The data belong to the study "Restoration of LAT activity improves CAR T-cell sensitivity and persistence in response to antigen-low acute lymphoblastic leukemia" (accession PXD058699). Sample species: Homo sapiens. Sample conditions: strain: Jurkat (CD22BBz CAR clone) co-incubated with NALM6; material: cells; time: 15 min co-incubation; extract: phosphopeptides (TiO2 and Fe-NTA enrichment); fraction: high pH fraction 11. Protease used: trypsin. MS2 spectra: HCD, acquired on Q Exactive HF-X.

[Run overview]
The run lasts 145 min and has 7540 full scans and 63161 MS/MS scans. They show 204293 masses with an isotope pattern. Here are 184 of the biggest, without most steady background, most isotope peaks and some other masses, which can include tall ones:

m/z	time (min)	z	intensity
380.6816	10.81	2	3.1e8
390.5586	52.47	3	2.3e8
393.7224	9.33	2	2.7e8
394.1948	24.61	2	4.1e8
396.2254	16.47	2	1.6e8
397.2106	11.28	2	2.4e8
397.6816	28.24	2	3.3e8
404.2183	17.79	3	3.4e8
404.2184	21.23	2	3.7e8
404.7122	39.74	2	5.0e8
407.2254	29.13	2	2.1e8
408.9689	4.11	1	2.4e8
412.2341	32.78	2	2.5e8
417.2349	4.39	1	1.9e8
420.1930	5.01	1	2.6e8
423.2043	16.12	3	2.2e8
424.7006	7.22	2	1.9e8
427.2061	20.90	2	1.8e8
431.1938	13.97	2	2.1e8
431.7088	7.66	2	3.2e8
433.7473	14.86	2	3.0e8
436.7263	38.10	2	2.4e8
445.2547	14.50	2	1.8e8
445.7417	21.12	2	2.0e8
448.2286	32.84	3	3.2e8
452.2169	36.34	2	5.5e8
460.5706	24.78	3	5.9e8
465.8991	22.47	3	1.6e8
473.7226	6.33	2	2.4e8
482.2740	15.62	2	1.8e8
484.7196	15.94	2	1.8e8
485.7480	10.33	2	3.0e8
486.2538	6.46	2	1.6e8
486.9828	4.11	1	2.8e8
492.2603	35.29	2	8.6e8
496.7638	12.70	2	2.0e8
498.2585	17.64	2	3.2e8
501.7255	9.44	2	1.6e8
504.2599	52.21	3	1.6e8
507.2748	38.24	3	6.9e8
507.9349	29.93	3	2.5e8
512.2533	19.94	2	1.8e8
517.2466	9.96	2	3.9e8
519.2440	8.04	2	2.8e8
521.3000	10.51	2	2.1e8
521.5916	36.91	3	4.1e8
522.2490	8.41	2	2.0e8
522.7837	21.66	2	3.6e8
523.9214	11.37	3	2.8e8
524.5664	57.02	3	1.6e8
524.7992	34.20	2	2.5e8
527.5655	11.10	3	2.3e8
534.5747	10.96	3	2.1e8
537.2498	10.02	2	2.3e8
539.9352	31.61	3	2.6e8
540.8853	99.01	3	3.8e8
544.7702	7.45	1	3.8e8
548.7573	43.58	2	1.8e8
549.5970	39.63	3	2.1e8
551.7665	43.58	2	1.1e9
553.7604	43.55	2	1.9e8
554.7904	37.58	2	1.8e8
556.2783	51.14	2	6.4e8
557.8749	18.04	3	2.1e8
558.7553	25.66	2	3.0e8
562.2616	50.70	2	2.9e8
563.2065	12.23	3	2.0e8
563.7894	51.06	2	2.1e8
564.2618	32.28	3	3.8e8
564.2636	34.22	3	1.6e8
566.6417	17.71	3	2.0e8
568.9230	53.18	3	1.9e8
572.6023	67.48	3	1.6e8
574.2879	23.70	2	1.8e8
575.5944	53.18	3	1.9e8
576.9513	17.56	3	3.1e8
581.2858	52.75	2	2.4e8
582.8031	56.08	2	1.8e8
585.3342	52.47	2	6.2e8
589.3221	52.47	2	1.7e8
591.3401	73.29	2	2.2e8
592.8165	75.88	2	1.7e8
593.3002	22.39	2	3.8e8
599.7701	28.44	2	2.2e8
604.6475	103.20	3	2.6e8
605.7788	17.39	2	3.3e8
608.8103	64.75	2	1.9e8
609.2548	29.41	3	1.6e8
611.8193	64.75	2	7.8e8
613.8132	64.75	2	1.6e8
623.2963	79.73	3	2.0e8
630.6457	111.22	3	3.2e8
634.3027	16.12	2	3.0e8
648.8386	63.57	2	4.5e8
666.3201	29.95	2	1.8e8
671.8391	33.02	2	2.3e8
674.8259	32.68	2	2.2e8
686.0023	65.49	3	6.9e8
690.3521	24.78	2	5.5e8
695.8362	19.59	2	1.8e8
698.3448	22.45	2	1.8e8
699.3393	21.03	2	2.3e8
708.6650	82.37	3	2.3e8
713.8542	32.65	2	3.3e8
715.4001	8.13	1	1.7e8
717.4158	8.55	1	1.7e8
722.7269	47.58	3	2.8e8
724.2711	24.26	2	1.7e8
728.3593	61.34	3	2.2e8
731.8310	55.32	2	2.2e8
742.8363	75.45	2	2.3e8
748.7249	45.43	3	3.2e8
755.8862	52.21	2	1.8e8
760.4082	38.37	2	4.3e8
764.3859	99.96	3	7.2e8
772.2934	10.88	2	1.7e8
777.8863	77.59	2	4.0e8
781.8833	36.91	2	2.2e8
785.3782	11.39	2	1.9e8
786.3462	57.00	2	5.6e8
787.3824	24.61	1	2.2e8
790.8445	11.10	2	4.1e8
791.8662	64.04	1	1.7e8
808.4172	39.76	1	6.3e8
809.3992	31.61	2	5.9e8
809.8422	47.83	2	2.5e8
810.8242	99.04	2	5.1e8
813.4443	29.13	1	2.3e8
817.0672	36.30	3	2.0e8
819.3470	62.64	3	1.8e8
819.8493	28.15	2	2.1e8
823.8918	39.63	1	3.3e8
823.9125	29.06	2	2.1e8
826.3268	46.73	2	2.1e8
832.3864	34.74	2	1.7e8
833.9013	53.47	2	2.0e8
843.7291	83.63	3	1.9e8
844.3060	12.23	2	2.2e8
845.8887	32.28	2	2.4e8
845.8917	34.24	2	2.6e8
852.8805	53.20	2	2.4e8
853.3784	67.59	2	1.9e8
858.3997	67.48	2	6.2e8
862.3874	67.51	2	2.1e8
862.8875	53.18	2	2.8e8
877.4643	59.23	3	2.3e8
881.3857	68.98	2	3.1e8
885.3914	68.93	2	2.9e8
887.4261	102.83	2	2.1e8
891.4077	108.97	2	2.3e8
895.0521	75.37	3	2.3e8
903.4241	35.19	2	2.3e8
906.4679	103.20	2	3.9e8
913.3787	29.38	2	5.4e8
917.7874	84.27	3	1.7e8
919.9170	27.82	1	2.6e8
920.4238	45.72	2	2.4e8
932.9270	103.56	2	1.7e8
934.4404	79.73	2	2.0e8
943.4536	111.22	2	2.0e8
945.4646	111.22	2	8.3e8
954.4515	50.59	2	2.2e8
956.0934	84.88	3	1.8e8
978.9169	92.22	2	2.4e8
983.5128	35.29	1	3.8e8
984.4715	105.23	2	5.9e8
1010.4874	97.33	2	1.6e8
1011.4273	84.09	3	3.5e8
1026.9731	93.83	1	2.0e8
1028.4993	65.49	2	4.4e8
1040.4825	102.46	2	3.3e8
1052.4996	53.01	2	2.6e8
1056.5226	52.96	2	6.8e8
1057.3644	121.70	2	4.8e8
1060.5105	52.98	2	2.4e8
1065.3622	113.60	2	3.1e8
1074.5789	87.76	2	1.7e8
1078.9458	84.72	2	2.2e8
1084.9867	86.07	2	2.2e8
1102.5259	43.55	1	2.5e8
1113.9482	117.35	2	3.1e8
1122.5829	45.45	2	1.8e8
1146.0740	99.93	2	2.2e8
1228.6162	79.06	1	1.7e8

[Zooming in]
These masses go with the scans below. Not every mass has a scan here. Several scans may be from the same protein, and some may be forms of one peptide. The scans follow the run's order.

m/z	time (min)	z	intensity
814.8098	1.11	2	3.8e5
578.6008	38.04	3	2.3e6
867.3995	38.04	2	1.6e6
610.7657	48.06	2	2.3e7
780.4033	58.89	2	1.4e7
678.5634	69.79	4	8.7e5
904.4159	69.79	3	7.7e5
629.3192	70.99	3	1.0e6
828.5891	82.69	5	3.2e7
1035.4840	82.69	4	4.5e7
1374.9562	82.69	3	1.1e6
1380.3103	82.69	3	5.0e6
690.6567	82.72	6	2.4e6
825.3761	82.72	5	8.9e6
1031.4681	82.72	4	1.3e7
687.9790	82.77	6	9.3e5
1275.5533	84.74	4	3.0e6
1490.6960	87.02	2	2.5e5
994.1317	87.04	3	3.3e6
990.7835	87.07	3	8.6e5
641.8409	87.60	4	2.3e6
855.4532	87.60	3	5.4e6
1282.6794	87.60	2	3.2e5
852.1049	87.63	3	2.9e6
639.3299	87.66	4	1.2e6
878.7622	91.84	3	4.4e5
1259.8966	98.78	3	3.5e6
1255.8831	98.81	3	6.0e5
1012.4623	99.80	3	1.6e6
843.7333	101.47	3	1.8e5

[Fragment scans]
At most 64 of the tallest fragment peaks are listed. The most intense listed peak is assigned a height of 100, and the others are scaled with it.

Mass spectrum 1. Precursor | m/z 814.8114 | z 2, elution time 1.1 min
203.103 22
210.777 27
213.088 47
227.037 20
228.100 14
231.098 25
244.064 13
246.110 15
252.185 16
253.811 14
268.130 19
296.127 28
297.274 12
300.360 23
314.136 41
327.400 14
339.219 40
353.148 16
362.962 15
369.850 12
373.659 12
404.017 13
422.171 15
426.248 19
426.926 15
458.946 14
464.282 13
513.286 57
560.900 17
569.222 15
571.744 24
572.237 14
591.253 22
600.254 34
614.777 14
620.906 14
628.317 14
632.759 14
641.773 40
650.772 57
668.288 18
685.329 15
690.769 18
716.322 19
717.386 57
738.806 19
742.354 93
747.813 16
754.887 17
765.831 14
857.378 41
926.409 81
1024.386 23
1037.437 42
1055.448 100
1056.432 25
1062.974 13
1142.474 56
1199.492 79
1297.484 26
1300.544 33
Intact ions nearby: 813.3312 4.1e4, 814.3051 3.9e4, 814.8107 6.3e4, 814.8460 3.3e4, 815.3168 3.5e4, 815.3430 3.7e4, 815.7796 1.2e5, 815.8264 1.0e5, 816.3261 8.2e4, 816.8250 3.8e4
Ions assigned: a2 at 203.103; b2-H2O at 213.088; TGS-H2O internal at 228.100; b2 at 231.098; TGS internal at 246.110; y2 at 252.185; b3-H2O at 314.136; y3 at 339.219; y4 at 426.248; y5 at 513.286; y12-H3PO4 2+ at 571.744; y13-H3PO4 2+ at 600.254; y6 at 628.317; y14-H3PO4 2+ at 650.772; y7 at 685.329; y14-H2O 2+ at 690.769; y8 at 742.354; precursor-H3PO4 2+ at 765.831; y9 at 857.378; y10-H3PO4 at 926.409; y10 at 1024.386; y11-H3PO4 at 1055.448; y12-H3PO4 at 1142.474; y13-H3PO4 at 1199.492; y13 at 1297.484; y14-H3PO4 at 1300.544
Interpretation: ETTGSES(+79.97)DGGDSSSTK(+4.03) (98%)

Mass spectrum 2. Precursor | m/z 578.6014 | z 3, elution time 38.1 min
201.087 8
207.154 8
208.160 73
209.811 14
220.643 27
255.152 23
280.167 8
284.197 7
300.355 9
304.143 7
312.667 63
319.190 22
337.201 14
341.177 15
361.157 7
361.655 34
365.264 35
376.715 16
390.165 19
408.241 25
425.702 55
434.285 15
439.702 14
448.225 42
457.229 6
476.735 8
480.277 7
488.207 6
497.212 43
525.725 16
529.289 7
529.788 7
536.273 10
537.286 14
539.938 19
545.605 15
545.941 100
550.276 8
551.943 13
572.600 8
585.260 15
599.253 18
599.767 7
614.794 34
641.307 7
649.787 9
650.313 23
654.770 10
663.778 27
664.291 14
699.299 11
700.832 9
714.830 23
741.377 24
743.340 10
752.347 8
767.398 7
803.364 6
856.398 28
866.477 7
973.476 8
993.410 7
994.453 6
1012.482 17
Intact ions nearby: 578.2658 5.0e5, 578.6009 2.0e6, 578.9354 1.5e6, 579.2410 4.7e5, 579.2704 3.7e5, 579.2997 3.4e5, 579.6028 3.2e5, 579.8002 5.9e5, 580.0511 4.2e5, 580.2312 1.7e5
Ions assigned: EA internal at 201.087; y2 at 208.160; b3 2+ at 220.643; b4-H3PO4 2+ at 255.152; b4 2+ at 304.143; b5-H3PO4 2+ at 312.667; y3-H2O at 319.190; y3 at 337.201; b6-H3PO4 2+ at 341.177; b5 2+ at 361.655; b6 2+ at 390.165; y4 at 408.241; b7 2+ at 439.702; b8-H3PO4 2+ at 448.225; b9-H3PO4 2+ at 476.735; b8-H2O 2+ at 488.207; b8 2+ at 497.212; b9 2+ at 525.725; y5 at 537.286; precursor-H3PO4 3+ at 545.941; b10-H3PO4 2+ at 550.276; precursor-H2O 3+ at 572.600; b10 2+ at 599.253; b11-H3PO4 2+ at 614.794; b12-H3PO4 2+ at 650.313; b11-H2O 2+ at 654.770; b11 2+ at 663.778; b12 2+ at 699.299; b13-H3PO4 2+ at 714.830; y7 at 741.377; b14-H3PO4 2+ at 743.340; y8 at 856.398; b8 at 993.410; y10 at 1012.482
Interpretation: R(+6.02)R(+6.02)DS(+79.97)DGVDGFEAEGK(+4.03) (99%)

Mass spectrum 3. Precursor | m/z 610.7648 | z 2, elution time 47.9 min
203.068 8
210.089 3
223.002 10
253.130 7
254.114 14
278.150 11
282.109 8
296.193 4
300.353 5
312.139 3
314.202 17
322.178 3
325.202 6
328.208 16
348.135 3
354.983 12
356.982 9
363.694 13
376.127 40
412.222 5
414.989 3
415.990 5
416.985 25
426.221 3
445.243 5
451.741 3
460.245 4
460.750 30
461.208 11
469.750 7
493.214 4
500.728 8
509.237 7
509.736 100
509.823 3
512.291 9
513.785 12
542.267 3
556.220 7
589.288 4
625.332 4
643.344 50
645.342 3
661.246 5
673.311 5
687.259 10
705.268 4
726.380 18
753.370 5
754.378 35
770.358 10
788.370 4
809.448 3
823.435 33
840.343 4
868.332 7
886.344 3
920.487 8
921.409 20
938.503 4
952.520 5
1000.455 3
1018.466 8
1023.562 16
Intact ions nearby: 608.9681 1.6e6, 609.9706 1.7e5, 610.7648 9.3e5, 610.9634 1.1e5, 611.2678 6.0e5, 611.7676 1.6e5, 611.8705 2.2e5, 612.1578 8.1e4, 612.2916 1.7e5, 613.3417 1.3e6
Ions assigned: b2 at 203.068; b3-H2O at 282.109; y2-H2O at 296.193; y2 at 314.202; y5 2+ at 322.178; y6-H3PO4 2+ at 363.694; PPT(+79.97) internal at 376.127; y7-H3PO4 2+ at 412.222; y3 at 445.243; y8-H3PO4 2+ at 460.750; y7 2+ at 461.208; PTMY internal at 493.214; y8-H2O 2+ at 500.728; y8 2+ at 509.736; y5-H2O at 625.332; y5 at 643.344; PPT(+79.97)PTM internal at 705.268; y6-H3PO4 at 726.380; y7-H3PO4 at 823.435; y8-H3PO4 at 920.487; y7 at 921.409; y8-H2O at 1000.455; y8 at 1018.466
Interpretation: DSPPT(+79.97)PTMYK(+4.03) (99%)

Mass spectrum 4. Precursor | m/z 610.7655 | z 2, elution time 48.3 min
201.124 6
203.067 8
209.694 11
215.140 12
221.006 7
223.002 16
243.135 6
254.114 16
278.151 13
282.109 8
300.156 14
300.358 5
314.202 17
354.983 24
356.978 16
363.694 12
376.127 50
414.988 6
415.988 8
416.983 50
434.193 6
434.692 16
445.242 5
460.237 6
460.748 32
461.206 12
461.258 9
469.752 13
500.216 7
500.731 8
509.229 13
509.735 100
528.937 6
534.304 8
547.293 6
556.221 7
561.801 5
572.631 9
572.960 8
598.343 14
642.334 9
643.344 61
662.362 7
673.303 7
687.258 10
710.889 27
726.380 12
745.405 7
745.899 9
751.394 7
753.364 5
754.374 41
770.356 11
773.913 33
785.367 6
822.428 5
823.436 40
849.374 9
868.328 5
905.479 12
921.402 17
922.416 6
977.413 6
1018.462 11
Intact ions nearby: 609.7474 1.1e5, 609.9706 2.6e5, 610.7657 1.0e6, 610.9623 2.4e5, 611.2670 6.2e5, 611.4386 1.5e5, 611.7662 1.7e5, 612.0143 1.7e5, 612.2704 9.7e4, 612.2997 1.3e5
The same precursor as scan 3 and at about the same time. Recurring here: scan 3's b2, y2, y3, y5, y7, y7 2+, y8 and y8 2+.
Ions assigned: b2 at 203.067; b3-H2O at 282.109; y2 at 314.202; y6-H3PO4 2+ at 363.694; PPT(+79.97) internal at 376.127; y3 at 445.242; y8-H3PO4 2+ at 460.748; y7 2+ at 461.206; y8-H2O 2+ at 500.731; y8 2+ at 509.735; y5 at 643.344; y6-H3PO4 at 726.380; y7-H3PO4 at 823.436; y7 at 921.402; y8 at 1018.462
Interpretation: DSPPT(+79.97)PTMYK(+4.03) (99%)

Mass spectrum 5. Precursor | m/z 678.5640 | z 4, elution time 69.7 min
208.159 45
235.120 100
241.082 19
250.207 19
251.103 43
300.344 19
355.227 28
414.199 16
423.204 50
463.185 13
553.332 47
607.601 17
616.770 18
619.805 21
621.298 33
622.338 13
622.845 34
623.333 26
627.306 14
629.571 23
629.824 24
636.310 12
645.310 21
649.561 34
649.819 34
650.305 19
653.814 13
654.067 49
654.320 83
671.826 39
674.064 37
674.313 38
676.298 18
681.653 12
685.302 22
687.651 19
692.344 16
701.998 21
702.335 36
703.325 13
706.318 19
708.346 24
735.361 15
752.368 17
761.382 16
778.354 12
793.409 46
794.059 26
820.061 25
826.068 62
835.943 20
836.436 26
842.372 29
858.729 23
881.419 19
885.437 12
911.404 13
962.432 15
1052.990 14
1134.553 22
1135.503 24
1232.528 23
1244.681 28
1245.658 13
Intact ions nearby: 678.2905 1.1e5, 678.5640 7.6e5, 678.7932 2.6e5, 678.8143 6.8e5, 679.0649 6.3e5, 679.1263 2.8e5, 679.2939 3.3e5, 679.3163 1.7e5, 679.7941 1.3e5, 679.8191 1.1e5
Ions assigned: y2 at 208.159; b2 at 235.120; y3 at 355.227; b7-H3PO4 2+ at 423.204; b7-H2O 2+ at 463.185; y5 at 553.332; y11-H3PO4 2+ at 622.845; b11-H3PO4 2+ at 636.310; precursor-H3PO4 4+ at 654.067; precursor-H3PO4 4+ iso1 at 654.320; y11 2+ at 671.826; precursor-H2O 4+ at 674.064; precursor-NH3 4+ at 674.313; b11-H2O 2+ at 676.298; b11 2+ at 685.302; y15-H3PO4 2+ at 835.943; y21 3+ at 858.729; y11-H3PO4 at 1244.681
Interpretation: HPSYR(+6.02)S(+79.97)EPSLEPESFR(+6.02)S(+79.97)PTFGK(+4.03) (35%); else HPS(+79.97)YR(+6.02)SEPSLEPESFR(+6.02)S(+79.97)PTFGK(+4.03) (30%); else HPSYR(+6.02)S(+79.97)EPSLEPES(+79.97)FR(+6.02)SPTFGK(+4.03) (10%); else HPS(+79.97)YR(+6.02)SEPSLEPES(+79.97)FR(+6.02)SPTFGK(+4.03) (10%)

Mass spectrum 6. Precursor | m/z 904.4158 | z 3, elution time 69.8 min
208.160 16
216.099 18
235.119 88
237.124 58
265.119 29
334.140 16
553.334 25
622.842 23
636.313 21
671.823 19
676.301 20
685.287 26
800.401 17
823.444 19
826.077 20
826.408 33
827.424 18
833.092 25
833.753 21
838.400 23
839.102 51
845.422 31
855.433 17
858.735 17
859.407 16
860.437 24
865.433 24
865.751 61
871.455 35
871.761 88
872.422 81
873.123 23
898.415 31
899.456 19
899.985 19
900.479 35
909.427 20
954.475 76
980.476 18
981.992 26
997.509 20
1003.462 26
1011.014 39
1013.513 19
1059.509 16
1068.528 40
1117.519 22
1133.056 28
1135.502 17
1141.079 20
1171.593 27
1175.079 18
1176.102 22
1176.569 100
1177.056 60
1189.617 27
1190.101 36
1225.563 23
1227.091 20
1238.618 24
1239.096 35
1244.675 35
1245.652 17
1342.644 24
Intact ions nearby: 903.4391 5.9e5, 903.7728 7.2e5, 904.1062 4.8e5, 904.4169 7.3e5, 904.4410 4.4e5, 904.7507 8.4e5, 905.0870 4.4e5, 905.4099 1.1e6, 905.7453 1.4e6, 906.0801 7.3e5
Ions assigned: y2 at 208.160; b2 at 235.119; y5 at 553.334; y11-H3PO4 2+ at 622.842; b11-H3PO4 2+ at 636.313; y11 2+ at 671.823; b11-H2O 2+ at 676.301; b11 2+ at 685.287; y7-NH3 at 865.433; precursor-H3PO4 3+ at 871.761; precursor-H2O 3+ at 898.415; y21-H3PO4 2+ at 1238.618; y11-H3PO4 at 1244.675; y11 at 1342.644
Interpretation: HPSYR(+6.02)SEPS(+79.97)LEPESFR(+6.02)S(+79.97)PTFGK(+4.03) (20%); else HPSYR(+6.02)S(+79.97)EPSLEPESFR(+6.02)S(+79.97)PTFGK(+4.03) (15%); else HPS(+79.97)YR(+6.02)SEPSLEPESFR(+6.02)S(+79.97)PTFGK(+4.03) (5%); else HPSYR(+6.02)SEPS(+79.97)LEPES(+79.97)FR(+6.02)SPTFGK(+4.03) (5%)

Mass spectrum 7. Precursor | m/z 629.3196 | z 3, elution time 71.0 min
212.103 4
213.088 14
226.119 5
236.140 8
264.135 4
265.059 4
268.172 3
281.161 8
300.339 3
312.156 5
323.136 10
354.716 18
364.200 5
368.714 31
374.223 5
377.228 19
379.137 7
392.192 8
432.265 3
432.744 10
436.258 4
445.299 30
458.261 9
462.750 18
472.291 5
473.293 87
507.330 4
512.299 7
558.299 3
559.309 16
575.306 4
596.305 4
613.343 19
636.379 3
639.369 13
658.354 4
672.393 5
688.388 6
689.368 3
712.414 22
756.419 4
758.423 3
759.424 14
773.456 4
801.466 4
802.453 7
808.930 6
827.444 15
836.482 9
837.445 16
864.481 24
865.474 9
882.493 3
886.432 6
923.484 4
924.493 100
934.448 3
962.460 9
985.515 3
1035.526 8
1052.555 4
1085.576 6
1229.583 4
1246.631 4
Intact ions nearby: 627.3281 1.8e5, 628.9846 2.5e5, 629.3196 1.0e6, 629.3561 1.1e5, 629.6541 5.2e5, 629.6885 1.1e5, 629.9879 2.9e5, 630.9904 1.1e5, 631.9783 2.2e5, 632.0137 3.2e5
Ions assigned: GPG internal at 212.103; PD internal at 213.088; PQ internal at 226.119; PS(+79.97) internal at 265.059; y2 at 268.172; PDV internal at 312.156; b8-H3PO4 2+ at 368.714; b4 at 374.223; b9-H3PO4 2+ at 432.744; a5 at 445.299; y8 2+ at 462.750; b5 at 473.293; y4 at 512.299; y10 2+ at 575.306; y5 at 613.343; b7-H3PO4 at 639.369; y6 at 712.414; y7 at 827.444; b9-H3PO4 at 864.481; y8 at 924.493; b9 at 962.460; y9-NH3 at 1035.526; y9 at 1052.555
Interpretation: R(+6.02)GPGVPS(+79.97)PQPDVTMLSR(+6.02) (99%)

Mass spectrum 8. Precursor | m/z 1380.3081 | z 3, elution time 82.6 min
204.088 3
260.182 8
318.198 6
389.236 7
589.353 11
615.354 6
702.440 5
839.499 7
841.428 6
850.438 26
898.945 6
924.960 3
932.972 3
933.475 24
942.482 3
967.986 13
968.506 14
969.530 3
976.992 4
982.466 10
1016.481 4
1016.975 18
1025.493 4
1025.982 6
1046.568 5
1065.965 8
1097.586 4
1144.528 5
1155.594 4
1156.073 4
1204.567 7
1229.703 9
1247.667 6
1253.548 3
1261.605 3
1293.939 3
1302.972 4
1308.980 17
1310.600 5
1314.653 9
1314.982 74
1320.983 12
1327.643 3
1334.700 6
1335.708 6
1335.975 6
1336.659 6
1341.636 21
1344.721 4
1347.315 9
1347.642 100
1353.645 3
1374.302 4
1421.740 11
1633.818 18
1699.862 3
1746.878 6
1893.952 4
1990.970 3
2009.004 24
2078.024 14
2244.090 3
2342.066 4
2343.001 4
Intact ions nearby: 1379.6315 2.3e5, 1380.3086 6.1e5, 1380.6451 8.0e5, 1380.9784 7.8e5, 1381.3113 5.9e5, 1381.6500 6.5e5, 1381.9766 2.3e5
Ions assigned: b2 at 260.182; y2 at 318.198; y3 at 389.236; y5 at 589.353; y10 2+ at 615.354; y6 at 702.440; y7 at 839.499; y14-H2O 2+ at 841.428; y14 2+ at 850.438; y16-H3PO4 2+ at 933.475; y16 2+ at 982.466; y17-H3PO4 2+ at 1016.975; y17 2+ at 1065.965; y9 at 1097.586; y20-H3PO4 2+ at 1204.567; y10 at 1229.703; b12 at 1247.667; y20 2+ at 1253.548; y22-H3PO4 2+ at 1310.600; b13 at 1334.700; b13 iso1 at 1335.708; y11 at 1344.721; precursor-H3PO4 3+ at 1347.642; precursor-H2O 3+ at 1374.302; b14 at 1421.740; b16 at 1633.818; y14 at 1699.862; b17 at 1746.878; b18 at 1893.952; b19-H2O at 1990.970; b19 at 2009.004; b20-H3PO4 at 2078.024; b22-H3PO4 at 2342.066
Interpretation: R(+6.02)PPSQSLTSSSLSSPDIFDS(+79.97)PS(+79.97)PEEDK(+4.03)EEHISLAHR(+6.02) (99%)

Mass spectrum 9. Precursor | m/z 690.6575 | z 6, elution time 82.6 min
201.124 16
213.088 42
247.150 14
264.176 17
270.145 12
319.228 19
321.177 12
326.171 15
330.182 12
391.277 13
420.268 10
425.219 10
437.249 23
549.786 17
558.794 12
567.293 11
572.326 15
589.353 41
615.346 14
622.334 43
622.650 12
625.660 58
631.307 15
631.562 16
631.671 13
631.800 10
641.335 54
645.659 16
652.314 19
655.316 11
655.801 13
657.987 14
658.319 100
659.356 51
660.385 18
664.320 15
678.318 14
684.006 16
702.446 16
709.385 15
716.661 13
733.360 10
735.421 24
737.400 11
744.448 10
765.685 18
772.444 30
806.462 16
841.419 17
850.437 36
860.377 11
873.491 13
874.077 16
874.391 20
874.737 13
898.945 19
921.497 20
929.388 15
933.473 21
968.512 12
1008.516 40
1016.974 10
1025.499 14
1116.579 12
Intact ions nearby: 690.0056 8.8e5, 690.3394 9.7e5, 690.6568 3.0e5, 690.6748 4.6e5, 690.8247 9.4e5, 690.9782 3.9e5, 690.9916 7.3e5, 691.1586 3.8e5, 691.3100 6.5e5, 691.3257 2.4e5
Ions assigned: b6-H2O 2+ at 321.177; PDI internal at 326.171; b6 2+ at 330.182; b8 2+ at 437.249; b11-H2O 2+ at 558.794; y14 3+ at 567.293; b5 at 572.326; y5 at 589.353; y10 2+ at 615.346; y16 3+ at 655.316; b6 at 659.356; y6 at 702.446; y12 2+ at 737.400; a7 at 744.448; b7 at 772.444; y14 2+ at 850.437; b8 at 873.491; y21 3+ at 874.391; y16-H3PO4 2+ at 933.473; y17-H3PO4 2+ at 1016.974; b11-H2O at 1116.579
Interpretation: R(+6.02)PPSQSLTSSSLSSPDIFDS(+79.97)PS(+79.97)PEEDK(+4.03)EEHISLAHR(+6.02) (25%); else R(+6.02)PPSQSLTS(+79.97)SSLSSPDIFDSPS(+79.97)PEEDK(+4.03)EEHISLAHR(+6.02) (20%); else R(+6.02)PPSQSLTSS(+79.97)SLSSPDIFDSPS(+79.97)PEEDK(+4.03)EEHISLAHR(+6.02) (15%); else R(+6.02)PPSQSLTSSS(+79.97)LSSPDIFDSPS(+79.97)PEEDK(+4.03)EEHISLAHR(+6.02) (10%)

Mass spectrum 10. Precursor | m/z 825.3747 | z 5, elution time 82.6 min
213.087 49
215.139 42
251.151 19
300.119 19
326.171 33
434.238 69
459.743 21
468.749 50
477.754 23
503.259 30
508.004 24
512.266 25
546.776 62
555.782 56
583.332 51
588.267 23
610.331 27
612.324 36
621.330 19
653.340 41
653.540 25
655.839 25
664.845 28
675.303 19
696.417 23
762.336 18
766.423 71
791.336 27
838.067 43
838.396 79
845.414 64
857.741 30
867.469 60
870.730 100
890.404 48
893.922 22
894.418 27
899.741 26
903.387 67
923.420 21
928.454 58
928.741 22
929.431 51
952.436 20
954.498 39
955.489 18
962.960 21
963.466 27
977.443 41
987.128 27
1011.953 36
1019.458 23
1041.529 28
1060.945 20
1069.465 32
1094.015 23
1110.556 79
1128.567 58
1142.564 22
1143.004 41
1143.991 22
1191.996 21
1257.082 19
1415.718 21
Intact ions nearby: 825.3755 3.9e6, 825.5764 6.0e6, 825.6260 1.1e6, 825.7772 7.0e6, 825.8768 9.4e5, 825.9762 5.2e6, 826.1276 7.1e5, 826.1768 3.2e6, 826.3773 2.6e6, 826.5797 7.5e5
Ions assigned: PD internal at 213.087; LT internal at 215.139; HI internal at 251.151; SPD internal at 300.119; PDI internal at 326.171; b8 2+ at 434.238; b9-H2O 2+ at 468.749; b9 2+ at 477.754; b10-H2O 2+ at 512.266; b11-H2O 2+ at 555.782; y5 at 583.332; PDIFD internal at 588.267; y10 2+ at 610.331; b12-H2O 2+ at 612.324; b12 2+ at 621.330; b6 at 653.340; b13-H2O 2+ at 655.839; b13 2+ at 664.845; y6 at 696.417; b7 at 766.423; y14 2+ at 845.414; b8 at 867.469; y22 3+ at 903.387; y16-H3PO4 2+ at 928.454; b9 at 954.498; y16 2+ at 977.443; y17-H3PO4 2+ at 1011.953; b10 at 1041.529; y17 2+ at 1060.945; y18-H3PO4 2+ at 1069.465; b11-H2O at 1110.556; b11 at 1128.567; y19-H3PO4 2+ at 1143.004; y19 2+ at 1191.996; b14 at 1415.718
Interpretation: RPPSQSLTSSSLSSPDIFDS(+79.97)PS(+79.97)PEEDKEEHISLAHR (90%)

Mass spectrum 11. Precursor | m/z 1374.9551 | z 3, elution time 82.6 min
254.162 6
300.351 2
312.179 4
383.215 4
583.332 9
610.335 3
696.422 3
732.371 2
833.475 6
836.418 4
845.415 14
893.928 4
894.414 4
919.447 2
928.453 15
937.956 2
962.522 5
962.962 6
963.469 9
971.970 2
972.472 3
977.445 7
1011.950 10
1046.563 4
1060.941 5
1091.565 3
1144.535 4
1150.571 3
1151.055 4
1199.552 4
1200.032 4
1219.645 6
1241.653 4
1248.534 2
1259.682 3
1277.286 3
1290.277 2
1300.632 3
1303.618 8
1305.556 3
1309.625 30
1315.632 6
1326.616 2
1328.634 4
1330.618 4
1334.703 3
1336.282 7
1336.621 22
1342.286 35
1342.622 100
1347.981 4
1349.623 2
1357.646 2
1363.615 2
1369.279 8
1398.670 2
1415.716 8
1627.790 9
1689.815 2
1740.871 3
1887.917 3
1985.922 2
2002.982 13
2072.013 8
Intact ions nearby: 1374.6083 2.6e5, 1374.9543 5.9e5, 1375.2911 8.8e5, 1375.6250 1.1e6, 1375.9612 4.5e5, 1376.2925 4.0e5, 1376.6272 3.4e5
Same neutral mass as scan 10, at another charge and at about the same time. Recurring here: that scan's b14, y5, y6, y10 2+, y14 2+, y16 2+ and y17 2+.
Ions assigned: b2 at 254.162; y2 at 312.179; y3 at 383.215; y5 at 583.332; y10 2+ at 610.335; y6 at 696.422; y12 2+ at 732.371; y7 at 833.475; y14-H2O 2+ at 836.418; y14 2+ at 845.415; y16-H3PO4 2+ at 928.453; y8 at 962.522; y16 2+ at 977.445; y17-H3PO4 2+ at 1011.950; y17 2+ at 1060.941; y9 at 1091.565; y20-H3PO4 2+ at 1199.552; y10 at 1219.645; b12 at 1241.653; y20 2+ at 1248.534; y11 at 1334.703; precursor-H3PO4 3+ at 1342.286; precursor-H3PO4 3+ iso1 at 1342.622; precursor-NH3 3+ at 1369.279; b14-NH3 at 1398.670; b14 at 1415.716; b16 at 1627.790; y14 at 1689.815; b17 at 1740.871; b19-NH3 at 1985.922; b19 at 2002.982; b20-H3PO4 at 2072.013
Interpretation: RPPSQSLTSSSLSSPDIFDS(+79.97)PS(+79.97)PEEDKEEHISLAHR (99%)

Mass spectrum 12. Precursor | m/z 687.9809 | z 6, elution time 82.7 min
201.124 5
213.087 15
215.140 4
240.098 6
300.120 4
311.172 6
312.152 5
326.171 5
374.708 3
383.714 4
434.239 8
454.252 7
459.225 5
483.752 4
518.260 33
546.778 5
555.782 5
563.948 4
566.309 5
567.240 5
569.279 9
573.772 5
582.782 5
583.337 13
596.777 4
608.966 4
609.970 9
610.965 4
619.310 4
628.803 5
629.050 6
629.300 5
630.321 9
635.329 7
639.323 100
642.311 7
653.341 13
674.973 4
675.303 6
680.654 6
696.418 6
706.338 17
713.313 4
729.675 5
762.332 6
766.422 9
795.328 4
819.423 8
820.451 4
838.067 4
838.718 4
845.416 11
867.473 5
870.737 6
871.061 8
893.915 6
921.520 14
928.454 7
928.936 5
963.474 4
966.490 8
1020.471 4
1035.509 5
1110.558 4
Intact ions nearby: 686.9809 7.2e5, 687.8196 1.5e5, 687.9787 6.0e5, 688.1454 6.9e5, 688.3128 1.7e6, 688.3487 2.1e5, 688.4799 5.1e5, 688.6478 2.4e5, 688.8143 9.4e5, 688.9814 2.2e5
Ions assigned: b7-H2O 2+ at 374.708; b7 2+ at 383.714; b8 2+ at 434.239; b11-H3PO4 2+ at 555.782; y14 3+ at 563.948; b5 at 566.309; y5 at 583.337; b6-H2O at 635.329; b6 at 653.341; y6 at 696.418; b7 at 766.422; y14 2+ at 845.416; b8 at 867.473; y16-H3PO4 2+ at 928.454; b11-H3PO4 at 1110.558
Interpretation: RPPSQSLTSSS(+79.97)LSSPDIFDSPS(+79.97)PEEDKEEHISLAHR (20%); else RPPSQSLTSS(+79.97)SLSSPDIFDSPS(+79.97)PEEDKEEHISLAHR (15%); else RPPSQSLTS(+79.97)SSLSSPDIFDSPS(+79.97)PEEDKEEHISLAHR (15%); else RPPSQSLTSSSLSSPDIFDS(+79.97)PS(+79.97)PEEDKEEHISLAHR (10%)

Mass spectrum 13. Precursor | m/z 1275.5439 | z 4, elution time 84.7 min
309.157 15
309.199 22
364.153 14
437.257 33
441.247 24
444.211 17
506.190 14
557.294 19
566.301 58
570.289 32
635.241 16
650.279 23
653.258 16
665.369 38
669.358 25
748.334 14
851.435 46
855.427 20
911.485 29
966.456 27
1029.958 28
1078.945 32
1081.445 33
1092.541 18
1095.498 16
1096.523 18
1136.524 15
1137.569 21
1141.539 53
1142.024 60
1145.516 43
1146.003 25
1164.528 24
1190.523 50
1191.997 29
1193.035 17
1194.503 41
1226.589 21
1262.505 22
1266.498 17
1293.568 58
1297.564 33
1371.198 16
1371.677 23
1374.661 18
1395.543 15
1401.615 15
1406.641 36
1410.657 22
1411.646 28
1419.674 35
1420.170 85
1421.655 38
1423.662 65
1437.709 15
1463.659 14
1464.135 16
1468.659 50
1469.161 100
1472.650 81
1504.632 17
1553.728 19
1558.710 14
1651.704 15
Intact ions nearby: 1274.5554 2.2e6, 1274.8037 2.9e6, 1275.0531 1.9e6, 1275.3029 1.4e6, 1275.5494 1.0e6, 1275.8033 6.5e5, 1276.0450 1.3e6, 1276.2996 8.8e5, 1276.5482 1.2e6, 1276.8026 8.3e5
Ions assigned: none made
Interpretation: unassigned

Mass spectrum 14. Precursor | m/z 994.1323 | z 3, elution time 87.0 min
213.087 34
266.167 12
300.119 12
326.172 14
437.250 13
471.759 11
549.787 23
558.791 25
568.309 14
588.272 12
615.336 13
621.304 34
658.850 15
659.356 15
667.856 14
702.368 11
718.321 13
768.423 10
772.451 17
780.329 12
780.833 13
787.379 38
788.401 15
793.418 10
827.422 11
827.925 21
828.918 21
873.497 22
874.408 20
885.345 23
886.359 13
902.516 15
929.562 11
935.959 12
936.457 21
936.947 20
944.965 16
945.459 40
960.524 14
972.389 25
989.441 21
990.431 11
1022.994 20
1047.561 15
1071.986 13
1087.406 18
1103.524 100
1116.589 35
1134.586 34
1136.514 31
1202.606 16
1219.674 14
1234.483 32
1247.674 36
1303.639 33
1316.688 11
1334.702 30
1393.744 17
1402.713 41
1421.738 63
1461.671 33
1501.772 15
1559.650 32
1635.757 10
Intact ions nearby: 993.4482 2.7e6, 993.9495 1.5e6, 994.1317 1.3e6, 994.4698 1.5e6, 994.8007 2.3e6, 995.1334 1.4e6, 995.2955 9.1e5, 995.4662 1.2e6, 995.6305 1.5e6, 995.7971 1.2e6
Relative to scan 8, the neutral mass is about 1158.53 Da lighter. The peaks in common include scan 8's b12, b13 and b14.
Ions assigned: PD internal at 213.087; y2 at 266.167; SPD internal at 300.119; PDI internal at 326.172; b8 2+ at 437.250; b9-H2O 2+ at 471.759; b11-H2O 2+ at 558.791; PDIFD internal at 588.272; b12-H2O 2+ at 615.336; y5 at 621.304; b13-H2O 2+ at 658.850; b6 at 659.356; b13 2+ at 667.856; b14-H2O 2+ at 702.368; b7 at 772.451; y13 2+ at 780.329; y13 2+ iso1 at 780.833; y7-H3PO4 at 787.379; b8 at 873.497; y8-H3PO4 at 874.408; y7 at 885.345; b9 at 960.524; y8 at 972.389; y9-H3PO4 at 989.441; b10 at 1047.561; y9 at 1087.406; b11-H2O at 1116.589; b11 at 1134.586; y10-H3PO4 at 1136.514; a12 at 1219.674; y10 at 1234.483; b12 at 1247.674; b13-H2O at 1316.688; b13 at 1334.702; a14 at 1393.744; b14 at 1421.738; y13-H3PO4 at 1461.671; b15-NH3 at 1501.772; y13 at 1559.650; y15-H3PO4 at 1635.757
Interpretation: R(+6.02)PPSQSLTSSSLSSPDIFDSPS(+79.97)PEEDK(+4.03) (98%)

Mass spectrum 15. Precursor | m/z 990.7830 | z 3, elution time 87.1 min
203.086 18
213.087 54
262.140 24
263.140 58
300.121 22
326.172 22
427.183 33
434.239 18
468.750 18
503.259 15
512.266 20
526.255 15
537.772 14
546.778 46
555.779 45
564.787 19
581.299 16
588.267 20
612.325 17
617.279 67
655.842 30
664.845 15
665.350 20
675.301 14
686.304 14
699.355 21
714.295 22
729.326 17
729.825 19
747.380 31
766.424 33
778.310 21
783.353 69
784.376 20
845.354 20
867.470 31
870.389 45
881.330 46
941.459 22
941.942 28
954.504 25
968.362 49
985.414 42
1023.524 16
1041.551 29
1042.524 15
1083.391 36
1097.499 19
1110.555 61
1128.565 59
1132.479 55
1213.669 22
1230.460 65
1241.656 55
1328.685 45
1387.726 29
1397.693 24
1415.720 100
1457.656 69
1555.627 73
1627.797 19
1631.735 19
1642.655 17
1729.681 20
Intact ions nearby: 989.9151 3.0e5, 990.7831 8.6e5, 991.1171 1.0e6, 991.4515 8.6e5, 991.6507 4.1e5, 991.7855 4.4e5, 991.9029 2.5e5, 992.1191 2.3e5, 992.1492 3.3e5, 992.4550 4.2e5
Against scan 10, this peptide measures about 1152.51 Da lighter. Shared peaks include scan 10's b7, b8, b8 2+, b9, b11, b13 2+ and b14.
Ions assigned: PD internal at 213.087; y2 at 262.140; SPD internal at 300.121; PDI internal at 326.172; b8 2+ at 434.239; b9-H2O 2+ at 468.750; b10-H2O 2+ at 512.266; b11-H2O 2+ at 555.779; b11 2+ at 564.787; PDIFD internal at 588.267; b12-H2O 2+ at 612.325; y5 at 617.279; b13-H2O 2+ at 655.842; b13 2+ at 664.845; b13 2+ iso1 at 665.350; PDIFDS internal at 675.301; y6-H3PO4 at 686.304; b14-H2O 2+ at 699.355; y13-H3PO4 2+ at 729.326; y13-H3PO4 2+ iso1 at 729.825; b7 at 766.424; y13 2+ at 778.310; y7-H3PO4 at 783.353; b8 at 867.470; y8-H3PO4 at 870.389; y7 at 881.330; b9 at 954.504; y8 at 968.362; y9-H3PO4 at 985.414; b10-H2O at 1023.524; y9 at 1083.391; b11-H2O at 1110.555; b11 at 1128.565; y10-H3PO4 at 1132.479; y10 at 1230.460; b12 at 1241.656; b13 at 1328.685; a14 at 1387.726; b14-H2O at 1397.693; b14 at 1415.720; y13-H3PO4 at 1457.656; y13 at 1555.627; b16 at 1627.797; y14 at 1642.655; y15 at 1729.681
Interpretation: RPPSQSLTSSSLSSPDIFDSPS(+79.97)PEEDK (99%)

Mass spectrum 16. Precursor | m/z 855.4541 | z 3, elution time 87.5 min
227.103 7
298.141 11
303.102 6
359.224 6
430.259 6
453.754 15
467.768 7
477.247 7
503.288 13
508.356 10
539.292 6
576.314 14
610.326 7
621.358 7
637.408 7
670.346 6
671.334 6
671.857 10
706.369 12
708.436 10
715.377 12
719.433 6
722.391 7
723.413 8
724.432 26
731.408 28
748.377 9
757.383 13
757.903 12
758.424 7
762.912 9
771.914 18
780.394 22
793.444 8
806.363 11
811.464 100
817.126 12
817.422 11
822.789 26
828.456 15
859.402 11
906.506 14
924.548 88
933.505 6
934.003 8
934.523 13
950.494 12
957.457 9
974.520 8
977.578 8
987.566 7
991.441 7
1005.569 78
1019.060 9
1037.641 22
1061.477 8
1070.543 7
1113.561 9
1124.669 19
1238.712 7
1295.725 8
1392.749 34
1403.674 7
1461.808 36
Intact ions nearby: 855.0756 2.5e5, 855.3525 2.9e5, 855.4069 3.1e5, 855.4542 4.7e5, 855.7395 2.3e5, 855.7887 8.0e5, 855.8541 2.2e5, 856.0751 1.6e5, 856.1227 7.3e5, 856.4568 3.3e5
Ions assigned: PE internal at 227.103; b3 at 298.141; PEK(+4.03) internal at 359.224; b4 at 430.259; b8 2+ at 453.754; PLHE internal at 477.247; b9 2+ at 503.288; y4 at 508.356; PLHEV internal at 576.314; b13-H3PO4 2+ at 671.857; b14-H3PO4 2+ at 715.377; y6 at 724.432; y14-H3PO4 2+ at 731.408; b15-H3PO4 2+ at 771.914; y14 2+ at 780.394; y7 at 811.464; precursor-H3PO4 3+ at 822.789; b16-H3PO4 2+ at 828.456; b8 at 906.506; y8 at 924.548; a9 at 977.578; b9-H2O at 987.566; b9 at 1005.569; y19-H3PO4 2+ at 1019.060; y9 at 1037.641; y10 at 1124.669; y11 at 1238.712; y12 at 1295.725; y14-H3PO4 at 1461.808
Interpretation: APEK(+4.03)PLHEVPS(+79.97)GNSLLSSETILR(+6.02) (99%)

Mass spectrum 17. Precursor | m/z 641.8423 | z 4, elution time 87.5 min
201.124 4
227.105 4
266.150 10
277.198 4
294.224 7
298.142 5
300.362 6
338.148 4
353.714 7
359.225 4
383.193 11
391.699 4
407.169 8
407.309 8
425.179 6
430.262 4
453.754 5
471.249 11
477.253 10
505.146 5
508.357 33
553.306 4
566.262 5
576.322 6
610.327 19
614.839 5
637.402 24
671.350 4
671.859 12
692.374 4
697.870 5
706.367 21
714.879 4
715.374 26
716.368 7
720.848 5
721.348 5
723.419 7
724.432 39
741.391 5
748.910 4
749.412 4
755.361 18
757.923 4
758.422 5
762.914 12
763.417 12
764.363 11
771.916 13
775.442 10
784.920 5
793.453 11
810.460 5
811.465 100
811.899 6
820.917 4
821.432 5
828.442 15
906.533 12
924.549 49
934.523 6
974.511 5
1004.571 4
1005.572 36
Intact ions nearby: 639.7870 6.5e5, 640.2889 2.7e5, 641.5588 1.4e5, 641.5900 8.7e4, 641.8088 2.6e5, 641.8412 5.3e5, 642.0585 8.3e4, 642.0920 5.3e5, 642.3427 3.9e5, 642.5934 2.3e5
The same neutral mass as scan 16, in a different charge state and at about the same time. The peaks in common include that scan's b3, b4, b8 2+, b9, y4, y6, y7 and y8.
Ions assigned: SL internal at 201.124; PE internal at 227.105; y2-NH3 at 277.198; y2 at 294.224; b3 at 298.142; y6-H2O 2+ at 353.714; PEK(+4.03) internal at 359.225; y3 at 407.309; b4 at 430.262; b8 2+ at 453.754; y4 at 508.357; b12-H3PO4 2+ at 614.839; y5 at 637.402; b13-H3PO4 2+ at 671.859; b14-H3PO4 2+ at 715.374; b13 2+ at 720.848; b13 2+ iso1 at 721.348; y6 at 724.432; b14-H2O 2+ at 755.361; b14 2+ at 764.363; b15-H3PO4 2+ at 771.916; y7-H2O at 793.453; y7 at 811.465; b15-H2O 2+ at 811.899; y8-H2O at 906.533; y8 at 924.549; b9 at 1005.572
Interpretation: APEK(+4.03)PLHEVPS(+79.97)GNSLLSSETILR(+6.02) (99%)

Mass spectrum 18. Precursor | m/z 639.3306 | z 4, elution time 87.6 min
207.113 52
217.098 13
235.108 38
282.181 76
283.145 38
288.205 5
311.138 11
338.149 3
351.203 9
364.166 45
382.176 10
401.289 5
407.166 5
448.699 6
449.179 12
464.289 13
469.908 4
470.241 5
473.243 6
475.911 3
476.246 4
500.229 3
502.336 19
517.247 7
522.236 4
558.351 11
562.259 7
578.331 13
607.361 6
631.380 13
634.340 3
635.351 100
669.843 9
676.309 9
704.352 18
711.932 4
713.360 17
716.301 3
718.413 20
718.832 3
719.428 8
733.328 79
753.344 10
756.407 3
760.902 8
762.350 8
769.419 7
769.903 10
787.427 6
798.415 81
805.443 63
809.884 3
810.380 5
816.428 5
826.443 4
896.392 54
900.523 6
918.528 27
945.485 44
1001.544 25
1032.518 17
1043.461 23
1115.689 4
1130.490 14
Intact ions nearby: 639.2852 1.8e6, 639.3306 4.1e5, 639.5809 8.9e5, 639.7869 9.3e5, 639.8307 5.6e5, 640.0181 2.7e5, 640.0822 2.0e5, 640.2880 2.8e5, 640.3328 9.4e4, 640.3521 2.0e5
Ions assigned: y2 at 288.205; y3 at 401.289; y4 at 502.336; y5 at 631.380; b13-H3PO4 2+ at 669.843; b14-H3PO4 2+ at 713.360; y6 at 718.413; b13 2+ at 718.832; b14-H2O 2+ at 753.344; b7-NH3 at 756.407; b14 2+ at 762.350; b15-H3PO4 2+ at 769.903; y7-H2O at 787.427; y7 at 805.443; b15-H2O 2+ at 809.884; b15-NH3 2+ at 810.380; b16-H3PO4 2+ at 826.443; y8-H2O at 900.523; y8 at 918.528; b9 at 1001.544
Interpretation: APEKPLHEVPS(+79.97)GNSLLSSETILR (85%)

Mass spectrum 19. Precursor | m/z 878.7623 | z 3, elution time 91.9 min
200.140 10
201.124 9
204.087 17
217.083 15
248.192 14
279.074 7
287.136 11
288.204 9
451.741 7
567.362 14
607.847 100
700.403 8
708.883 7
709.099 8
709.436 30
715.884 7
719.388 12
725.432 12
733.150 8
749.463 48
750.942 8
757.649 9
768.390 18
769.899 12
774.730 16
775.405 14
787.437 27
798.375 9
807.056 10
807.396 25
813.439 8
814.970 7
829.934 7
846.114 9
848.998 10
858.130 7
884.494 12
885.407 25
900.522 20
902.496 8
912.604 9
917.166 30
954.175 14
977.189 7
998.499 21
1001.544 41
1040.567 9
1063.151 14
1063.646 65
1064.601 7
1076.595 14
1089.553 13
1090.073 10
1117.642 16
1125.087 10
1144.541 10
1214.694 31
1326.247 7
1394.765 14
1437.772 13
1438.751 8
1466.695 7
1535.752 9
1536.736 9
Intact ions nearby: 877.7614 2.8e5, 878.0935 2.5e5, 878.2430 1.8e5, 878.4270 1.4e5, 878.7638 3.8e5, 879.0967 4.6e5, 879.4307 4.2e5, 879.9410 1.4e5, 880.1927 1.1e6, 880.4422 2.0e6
Ions assigned: y2 at 288.204; b8 2+ at 451.741; y6-H3PO4 at 700.403; b15-H3PO4 2+ at 769.899; y7-H3PO4 at 787.437; y6 at 798.375; y7 at 885.407; y8-H3PO4 at 900.522; y8 at 998.499; b9 at 1001.544; y14-H3PO4 at 1535.752
Interpretation: APEKPLHEVPSGNS(+79.97)LLSS(+79.97)ETILR (30%); else APEKPLHEVPSGNS(+79.97)LLSSET(+79.97)ILR (25%); else APEKPLHEVPS(+79.97)GNSLLSS(+79.97)ETILR (20%); else APEKPLHEVPS(+79.97)GNSLLSSET(+79.97)ILR (15%)

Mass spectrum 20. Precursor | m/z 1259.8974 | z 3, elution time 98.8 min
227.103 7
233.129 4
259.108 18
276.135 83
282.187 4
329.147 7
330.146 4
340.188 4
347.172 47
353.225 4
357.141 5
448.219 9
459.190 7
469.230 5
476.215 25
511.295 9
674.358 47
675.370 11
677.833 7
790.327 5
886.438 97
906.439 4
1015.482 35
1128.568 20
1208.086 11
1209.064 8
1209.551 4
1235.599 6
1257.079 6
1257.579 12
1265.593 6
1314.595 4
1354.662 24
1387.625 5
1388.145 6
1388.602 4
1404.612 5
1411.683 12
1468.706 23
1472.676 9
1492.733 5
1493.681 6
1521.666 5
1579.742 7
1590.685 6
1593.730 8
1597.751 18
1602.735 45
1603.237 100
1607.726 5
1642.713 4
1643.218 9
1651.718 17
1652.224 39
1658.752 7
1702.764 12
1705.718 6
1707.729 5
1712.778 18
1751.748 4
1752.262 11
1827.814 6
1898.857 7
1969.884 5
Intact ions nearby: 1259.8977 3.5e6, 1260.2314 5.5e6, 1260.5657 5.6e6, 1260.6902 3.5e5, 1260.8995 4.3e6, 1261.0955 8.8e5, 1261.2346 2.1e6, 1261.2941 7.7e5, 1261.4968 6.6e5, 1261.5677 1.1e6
Ions assigned: EP internal at 227.103; b2-NH3 at 259.108; b2 at 276.135; y2 at 282.187; QAE internal at 329.147; b3-NH3 at 330.146; PEL internal at 340.188; b3 at 347.172; y3 at 353.225; a4 at 448.219; b4-NH3 at 459.190; PELE internal at 469.230; b4 at 476.215; y5 at 511.295; y6 at 674.358; y12 2+ at 677.833; y8 at 886.438; b8 at 906.439; y9 at 1015.482; y10 at 1128.568; y23-H3PO4 2+ at 1208.086; y23 2+ at 1257.079; y23 2+ iso1 at 1257.579; y24-H3PO4 2+ at 1265.593; y12 at 1354.662; y26-H3PO4 2+ at 1387.625; y13 at 1411.683; y14 at 1468.706; y28-H3PO4 2+ at 1472.676; y28 2+ at 1521.666; y15-H2O at 1579.742; y15 at 1597.751; y30-H3PO4 2+ at 1602.735; y30-H3PO4 2+ iso1 at 1603.237; y30-H2O 2+ at 1642.713; y30-NH3 2+ at 1643.218; y30 2+ at 1651.718; y30 2+ iso1 at 1652.224; y31-NH3 2+ at 1707.729; y16 at 1712.778; y17 at 1827.814; y18 at 1898.857; y19 at 1969.884
Interpretation: FQAEPYGLEDDTR(+6.02)S(+79.97)LAADDEGGPELEPDYGTATR(+6.02) (60%); else FQAEPYGLEDDT(+79.97)R(+6.02)SLAADDEGGPELEPDYGTATR(+6.02) (40%)

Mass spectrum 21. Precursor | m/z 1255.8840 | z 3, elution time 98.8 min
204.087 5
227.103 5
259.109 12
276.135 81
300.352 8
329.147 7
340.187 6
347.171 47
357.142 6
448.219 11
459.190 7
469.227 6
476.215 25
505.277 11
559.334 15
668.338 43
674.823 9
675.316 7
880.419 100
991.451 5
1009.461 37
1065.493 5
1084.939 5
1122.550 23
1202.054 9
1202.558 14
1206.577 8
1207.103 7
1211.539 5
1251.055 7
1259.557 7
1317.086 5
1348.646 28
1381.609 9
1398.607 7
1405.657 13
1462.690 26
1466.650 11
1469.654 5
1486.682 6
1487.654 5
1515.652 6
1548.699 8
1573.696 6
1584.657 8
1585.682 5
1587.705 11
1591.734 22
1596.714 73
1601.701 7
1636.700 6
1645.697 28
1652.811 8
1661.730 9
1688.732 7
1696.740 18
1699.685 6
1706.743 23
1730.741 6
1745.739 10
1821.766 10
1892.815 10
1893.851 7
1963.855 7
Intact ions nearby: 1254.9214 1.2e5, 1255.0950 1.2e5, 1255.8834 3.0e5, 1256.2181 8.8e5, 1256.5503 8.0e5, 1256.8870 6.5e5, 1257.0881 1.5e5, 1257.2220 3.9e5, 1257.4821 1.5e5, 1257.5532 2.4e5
Ions assigned: EP internal at 227.103; b2-NH3 at 259.109; b2 at 276.135; QAE internal at 329.147; PEL internal at 340.187; b3 at 347.171; a4 at 448.219; b4-NH3 at 459.190; PELE internal at 469.227; b4 at 476.215; y5 at 505.277; y6 at 668.338; y12 2+ at 674.823; y8 at 880.419; y9-H2O at 991.451; y9 at 1009.461; y10 at 1122.550; y23-H3PO4 2+ at 1202.054; y23-H3PO4 2+ iso1 at 1202.558; y23 2+ at 1251.055; y24-H3PO4 2+ at 1259.557; y25-H3PO4 2+ at 1317.086; y12 at 1348.646; y26-H3PO4 2+ at 1381.609; y13 at 1405.657; y14 at 1462.690; y28-H3PO4 2+ at 1466.650; y28 2+ at 1515.652; y15-H2O at 1573.696; y15 at 1591.734; y30-H3PO4 2+ at 1596.714; y30-H2O 2+ at 1636.700; y30 2+ at 1645.697; y16-H2O at 1688.732; b32-H3PO4 2+ at 1696.740; y16 at 1706.743; b32 2+ at 1745.739; y17 at 1821.766; y18 at 1892.815; y19 at 1963.855
Interpretation: FQAEPYGLEDDTRS(+79.97)LAADDEGGPELEPDYGTATR (60%); else FQAEPYGLEDDT(+79.97)RSLAADDEGGPELEPDYGTATR (35%)

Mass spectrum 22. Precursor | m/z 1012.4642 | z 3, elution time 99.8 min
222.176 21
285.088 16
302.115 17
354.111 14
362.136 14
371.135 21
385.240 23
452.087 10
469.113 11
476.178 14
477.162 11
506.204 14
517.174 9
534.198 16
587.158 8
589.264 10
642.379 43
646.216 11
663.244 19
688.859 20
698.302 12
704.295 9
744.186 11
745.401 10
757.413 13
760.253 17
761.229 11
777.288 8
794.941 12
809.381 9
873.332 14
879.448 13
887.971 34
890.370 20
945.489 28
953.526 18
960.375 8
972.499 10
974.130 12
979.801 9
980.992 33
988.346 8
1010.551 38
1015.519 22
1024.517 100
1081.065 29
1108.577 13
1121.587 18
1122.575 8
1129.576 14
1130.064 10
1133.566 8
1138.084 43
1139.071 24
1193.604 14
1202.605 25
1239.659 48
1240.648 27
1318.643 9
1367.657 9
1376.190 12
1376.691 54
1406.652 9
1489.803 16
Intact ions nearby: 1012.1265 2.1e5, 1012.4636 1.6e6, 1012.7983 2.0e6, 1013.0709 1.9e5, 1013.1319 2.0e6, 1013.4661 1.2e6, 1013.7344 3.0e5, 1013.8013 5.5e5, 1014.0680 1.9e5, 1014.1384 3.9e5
Ions assigned: y2 at 222.176; b2 at 302.115; b3-H3PO4 at 371.135; y3 at 385.240; b3 at 469.113; b4-H3PO4 at 534.198; y6 at 642.379; b5-H3PO4 at 663.244; y13 2+ at 688.859; y14 2+ at 745.401; y7 at 757.413; b5 at 761.229; b6-H3PO4 at 777.288; y15 2+ at 794.941; y17-NH3 2+ at 879.448; y17 2+ at 887.971; b7-H3PO4 at 890.370; y18 2+ at 945.489; y9 at 953.526; y19-NH3 2+ at 972.499; precursor-H3PO4 3+ at 979.801; y19 2+ at 980.992; b7 at 988.346; y10 at 1010.551; y20-H2O 2+ at 1015.519; y20 2+ at 1024.517; y21 2+ at 1081.065; y11-NH3 at 1121.587; y22-NH3 2+ at 1129.576; y22 2+ at 1138.084; y23-H2O 2+ at 1193.604; y23 2+ at 1202.605; y12 at 1239.659; y25-H3PO4 2+ at 1318.643; y25 2+ at 1367.657; y14 at 1489.803
Interpretation: WDS(+79.97)YENLSADGEVLHTQGPVDGSLYAK(+4.03) (99%)

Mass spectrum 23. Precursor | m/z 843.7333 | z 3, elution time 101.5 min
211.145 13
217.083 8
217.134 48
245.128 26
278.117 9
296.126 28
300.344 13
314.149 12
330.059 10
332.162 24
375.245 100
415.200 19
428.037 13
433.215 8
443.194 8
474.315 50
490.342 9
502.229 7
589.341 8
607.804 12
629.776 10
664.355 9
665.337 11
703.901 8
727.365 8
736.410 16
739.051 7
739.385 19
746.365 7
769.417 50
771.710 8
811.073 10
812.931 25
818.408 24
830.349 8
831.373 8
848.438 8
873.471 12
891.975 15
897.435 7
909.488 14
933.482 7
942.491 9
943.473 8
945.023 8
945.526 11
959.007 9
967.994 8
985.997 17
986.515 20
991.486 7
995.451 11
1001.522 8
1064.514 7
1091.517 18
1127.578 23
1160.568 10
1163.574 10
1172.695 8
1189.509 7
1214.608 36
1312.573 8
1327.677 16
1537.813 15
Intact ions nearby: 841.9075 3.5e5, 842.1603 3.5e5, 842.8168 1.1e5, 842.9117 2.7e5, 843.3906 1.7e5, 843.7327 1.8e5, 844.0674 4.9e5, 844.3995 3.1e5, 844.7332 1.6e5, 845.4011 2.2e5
Ions assigned: PL internal at 211.145; b2 at 217.083; PF-CO internal at 217.134; PF internal at 245.128; b3-H2O at 296.126; SPF-H2O internal at 314.149; SPF internal at 332.162; y3 at 375.245; b4-H2O at 443.194; y4 at 474.315; y5 at 589.341; y11-H3PO4 2+ at 607.804; y12-H3PO4 2+ at 664.355; y6 at 736.410; y14-H3PO4 2+ at 769.417; y21 3+ at 771.710; precursor-H3PO4 3+ at 811.073; y15-H3PO4 2+ at 812.931; y14 2+ at 818.408; y16-H3PO4 2+ at 848.438; y7 at 873.471; y17-H3PO4 2+ at 891.975; y16 2+ at 897.435; y18-H3PO4 2+ at 942.491; y19-H3PO4 2+ at 985.997; y18 2+ at 991.486; y8 at 1001.522; y10-H3PO4 at 1127.578; y11-H3PO4 at 1214.608; y11 at 1312.573; y12-H3PO4 at 1327.677; y14-H3PO4 at 1537.813
Interpretation: ESPFSTSASPLLSGS(+79.97)QHFDVPPR(+6.02) (95%)

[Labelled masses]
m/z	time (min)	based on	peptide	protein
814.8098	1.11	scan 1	ETTGSES(+79.97)DGGDSSSTK(+4.03)	SH3KBP1
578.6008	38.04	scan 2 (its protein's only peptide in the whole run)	R(+6.02)R(+6.02)DS(+79.97)DGVDGFEAEGK(+4.03)	ZFR (rests on one peptide)
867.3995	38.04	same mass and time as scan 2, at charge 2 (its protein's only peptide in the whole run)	R(+6.02)R(+6.02)DS(+79.97)DGVDGFEAEGK(+4.03)	ZFR (rests on one peptide)
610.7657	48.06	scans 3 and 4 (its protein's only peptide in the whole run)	DSPPT(+79.97)PTMYK(+4.03)	ZDHHC5 (rests on one peptide)
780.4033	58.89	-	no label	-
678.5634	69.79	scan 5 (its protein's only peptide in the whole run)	HPSYR(+6.02)S(+79.97)EPSLEPESFR(+6.02)S(+79.97)PTFGK(+4.03) (site uncertain)	ZDHHC5 (rests on one peptide)
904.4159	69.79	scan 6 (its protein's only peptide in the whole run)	HPSYR(+6.02)SEPS(+79.97)LEPESFR(+6.02)S(+79.97)PTFGK(+4.03) (only a guess)	ZDHHC5, if the peptide is right (rests on one peptide)
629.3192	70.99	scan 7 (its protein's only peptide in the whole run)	R(+6.02)GPGVPS(+79.97)PQPDVTMLSR(+6.02)	BLOC1S1 (rests on one peptide)
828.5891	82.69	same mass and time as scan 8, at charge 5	R(+6.02)PPSQSLTSSSLSSPDIFDS(+79.97)PS(+79.97)PEEDK(+4.03)EEHISLAHR(+6.02)	SH3KBP1
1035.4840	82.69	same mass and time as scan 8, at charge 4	R(+6.02)PPSQSLTSSSLSSPDIFDS(+79.97)PS(+79.97)PEEDK(+4.03)EEHISLAHR(+6.02)	SH3KBP1
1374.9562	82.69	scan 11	RPPSQSLTSSSLSSPDIFDS(+79.97)PS(+79.97)PEEDKEEHISLAHR	SH3KBP1
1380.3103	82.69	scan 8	R(+6.02)PPSQSLTSSSLSSPDIFDS(+79.97)PS(+79.97)PEEDK(+4.03)EEHISLAHR(+6.02)	SH3KBP1
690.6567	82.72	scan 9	R(+6.02)PPSQSLTSSSLSSPDIFDS(+79.97)PS(+79.97)PEEDK(+4.03)EEHISLAHR(+6.02) (only a guess)	SH3KBP1, if the peptide is right
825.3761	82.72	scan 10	RPPSQSLTSSSLSSPDIFDS(+79.97)PS(+79.97)PEEDKEEHISLAHR	SH3KBP1
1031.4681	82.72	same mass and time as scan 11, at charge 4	RPPSQSLTSSSLSSPDIFDS(+79.97)PS(+79.97)PEEDKEEHISLAHR	SH3KBP1
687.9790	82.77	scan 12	RPPSQSLTSSS(+79.97)LSSPDIFDSPS(+79.97)PEEDKEEHISLAHR (only a guess)	SH3KBP1, if the peptide is right
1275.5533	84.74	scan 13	no label	-
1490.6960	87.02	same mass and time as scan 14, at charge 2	R(+6.02)PPSQSLTSSSLSSPDIFDSPS(+79.97)PEEDK(+4.03)	SH3KBP1
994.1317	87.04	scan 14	R(+6.02)PPSQSLTSSSLSSPDIFDSPS(+79.97)PEEDK(+4.03)	SH3KBP1
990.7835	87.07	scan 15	RPPSQSLTSSSLSSPDIFDSPS(+79.97)PEEDK	SH3KBP1
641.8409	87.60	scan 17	APEK(+4.03)PLHEVPS(+79.97)GNSLLSSETILR(+6.02)	SH3KBP1
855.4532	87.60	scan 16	APEK(+4.03)PLHEVPS(+79.97)GNSLLSSETILR(+6.02)	SH3KBP1
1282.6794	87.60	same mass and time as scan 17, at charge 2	APEK(+4.03)PLHEVPS(+79.97)GNSLLSSETILR(+6.02)	SH3KBP1
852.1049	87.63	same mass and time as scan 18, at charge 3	APEKPLHEVPS(+79.97)GNSLLSSETILR	SH3KBP1
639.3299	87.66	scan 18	APEKPLHEVPS(+79.97)GNSLLSSETILR	SH3KBP1
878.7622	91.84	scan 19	APEKPLHEVPSGNS(+79.97)LLSS(+79.97)ETILR (site uncertain)	SH3KBP1
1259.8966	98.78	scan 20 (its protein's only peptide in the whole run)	FQAEPYGLEDDTR(+6.02)S(+79.97)LAADDEGGPELEPDYGTATR(+6.02) (site uncertain)	ARVCF (rests on one peptide)
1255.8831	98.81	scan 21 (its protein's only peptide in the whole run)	FQAEPYGLEDDTRS(+79.97)LAADDEGGPELEPDYGTATR (site uncertain)	ARVCF (rests on one peptide)
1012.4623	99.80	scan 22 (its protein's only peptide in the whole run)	WDS(+79.97)YENLSADGEVLHTQGPVDGSLYAK(+4.03)	TNS3 (rests on one peptide)
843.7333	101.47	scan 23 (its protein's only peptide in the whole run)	ESPFSTSASPLLSGS(+79.97)QHFDVPPR(+6.02)	XPO1 (rests on one peptide)

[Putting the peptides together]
- Scans 1, 8, 10, 11, 14, 15, 16, 17, 18 and 19: 4 peptides of SH3 domain-containing kinase-binding protein 1 (SH3KBP1, Q96B97). These scans cover residues 69-91, 177-192 and 490-525 of its 665 residues. Scans 9 and 12 may belong here too.
- Scans 3, 4 and 5: 2 peptides of Palmitoyltransferase ZDHHC5 (ZDHHC5, Q9C0B5). These scans cover residues 344-353 and 393-414 of its 715 residues. Scan 6 may belong here too.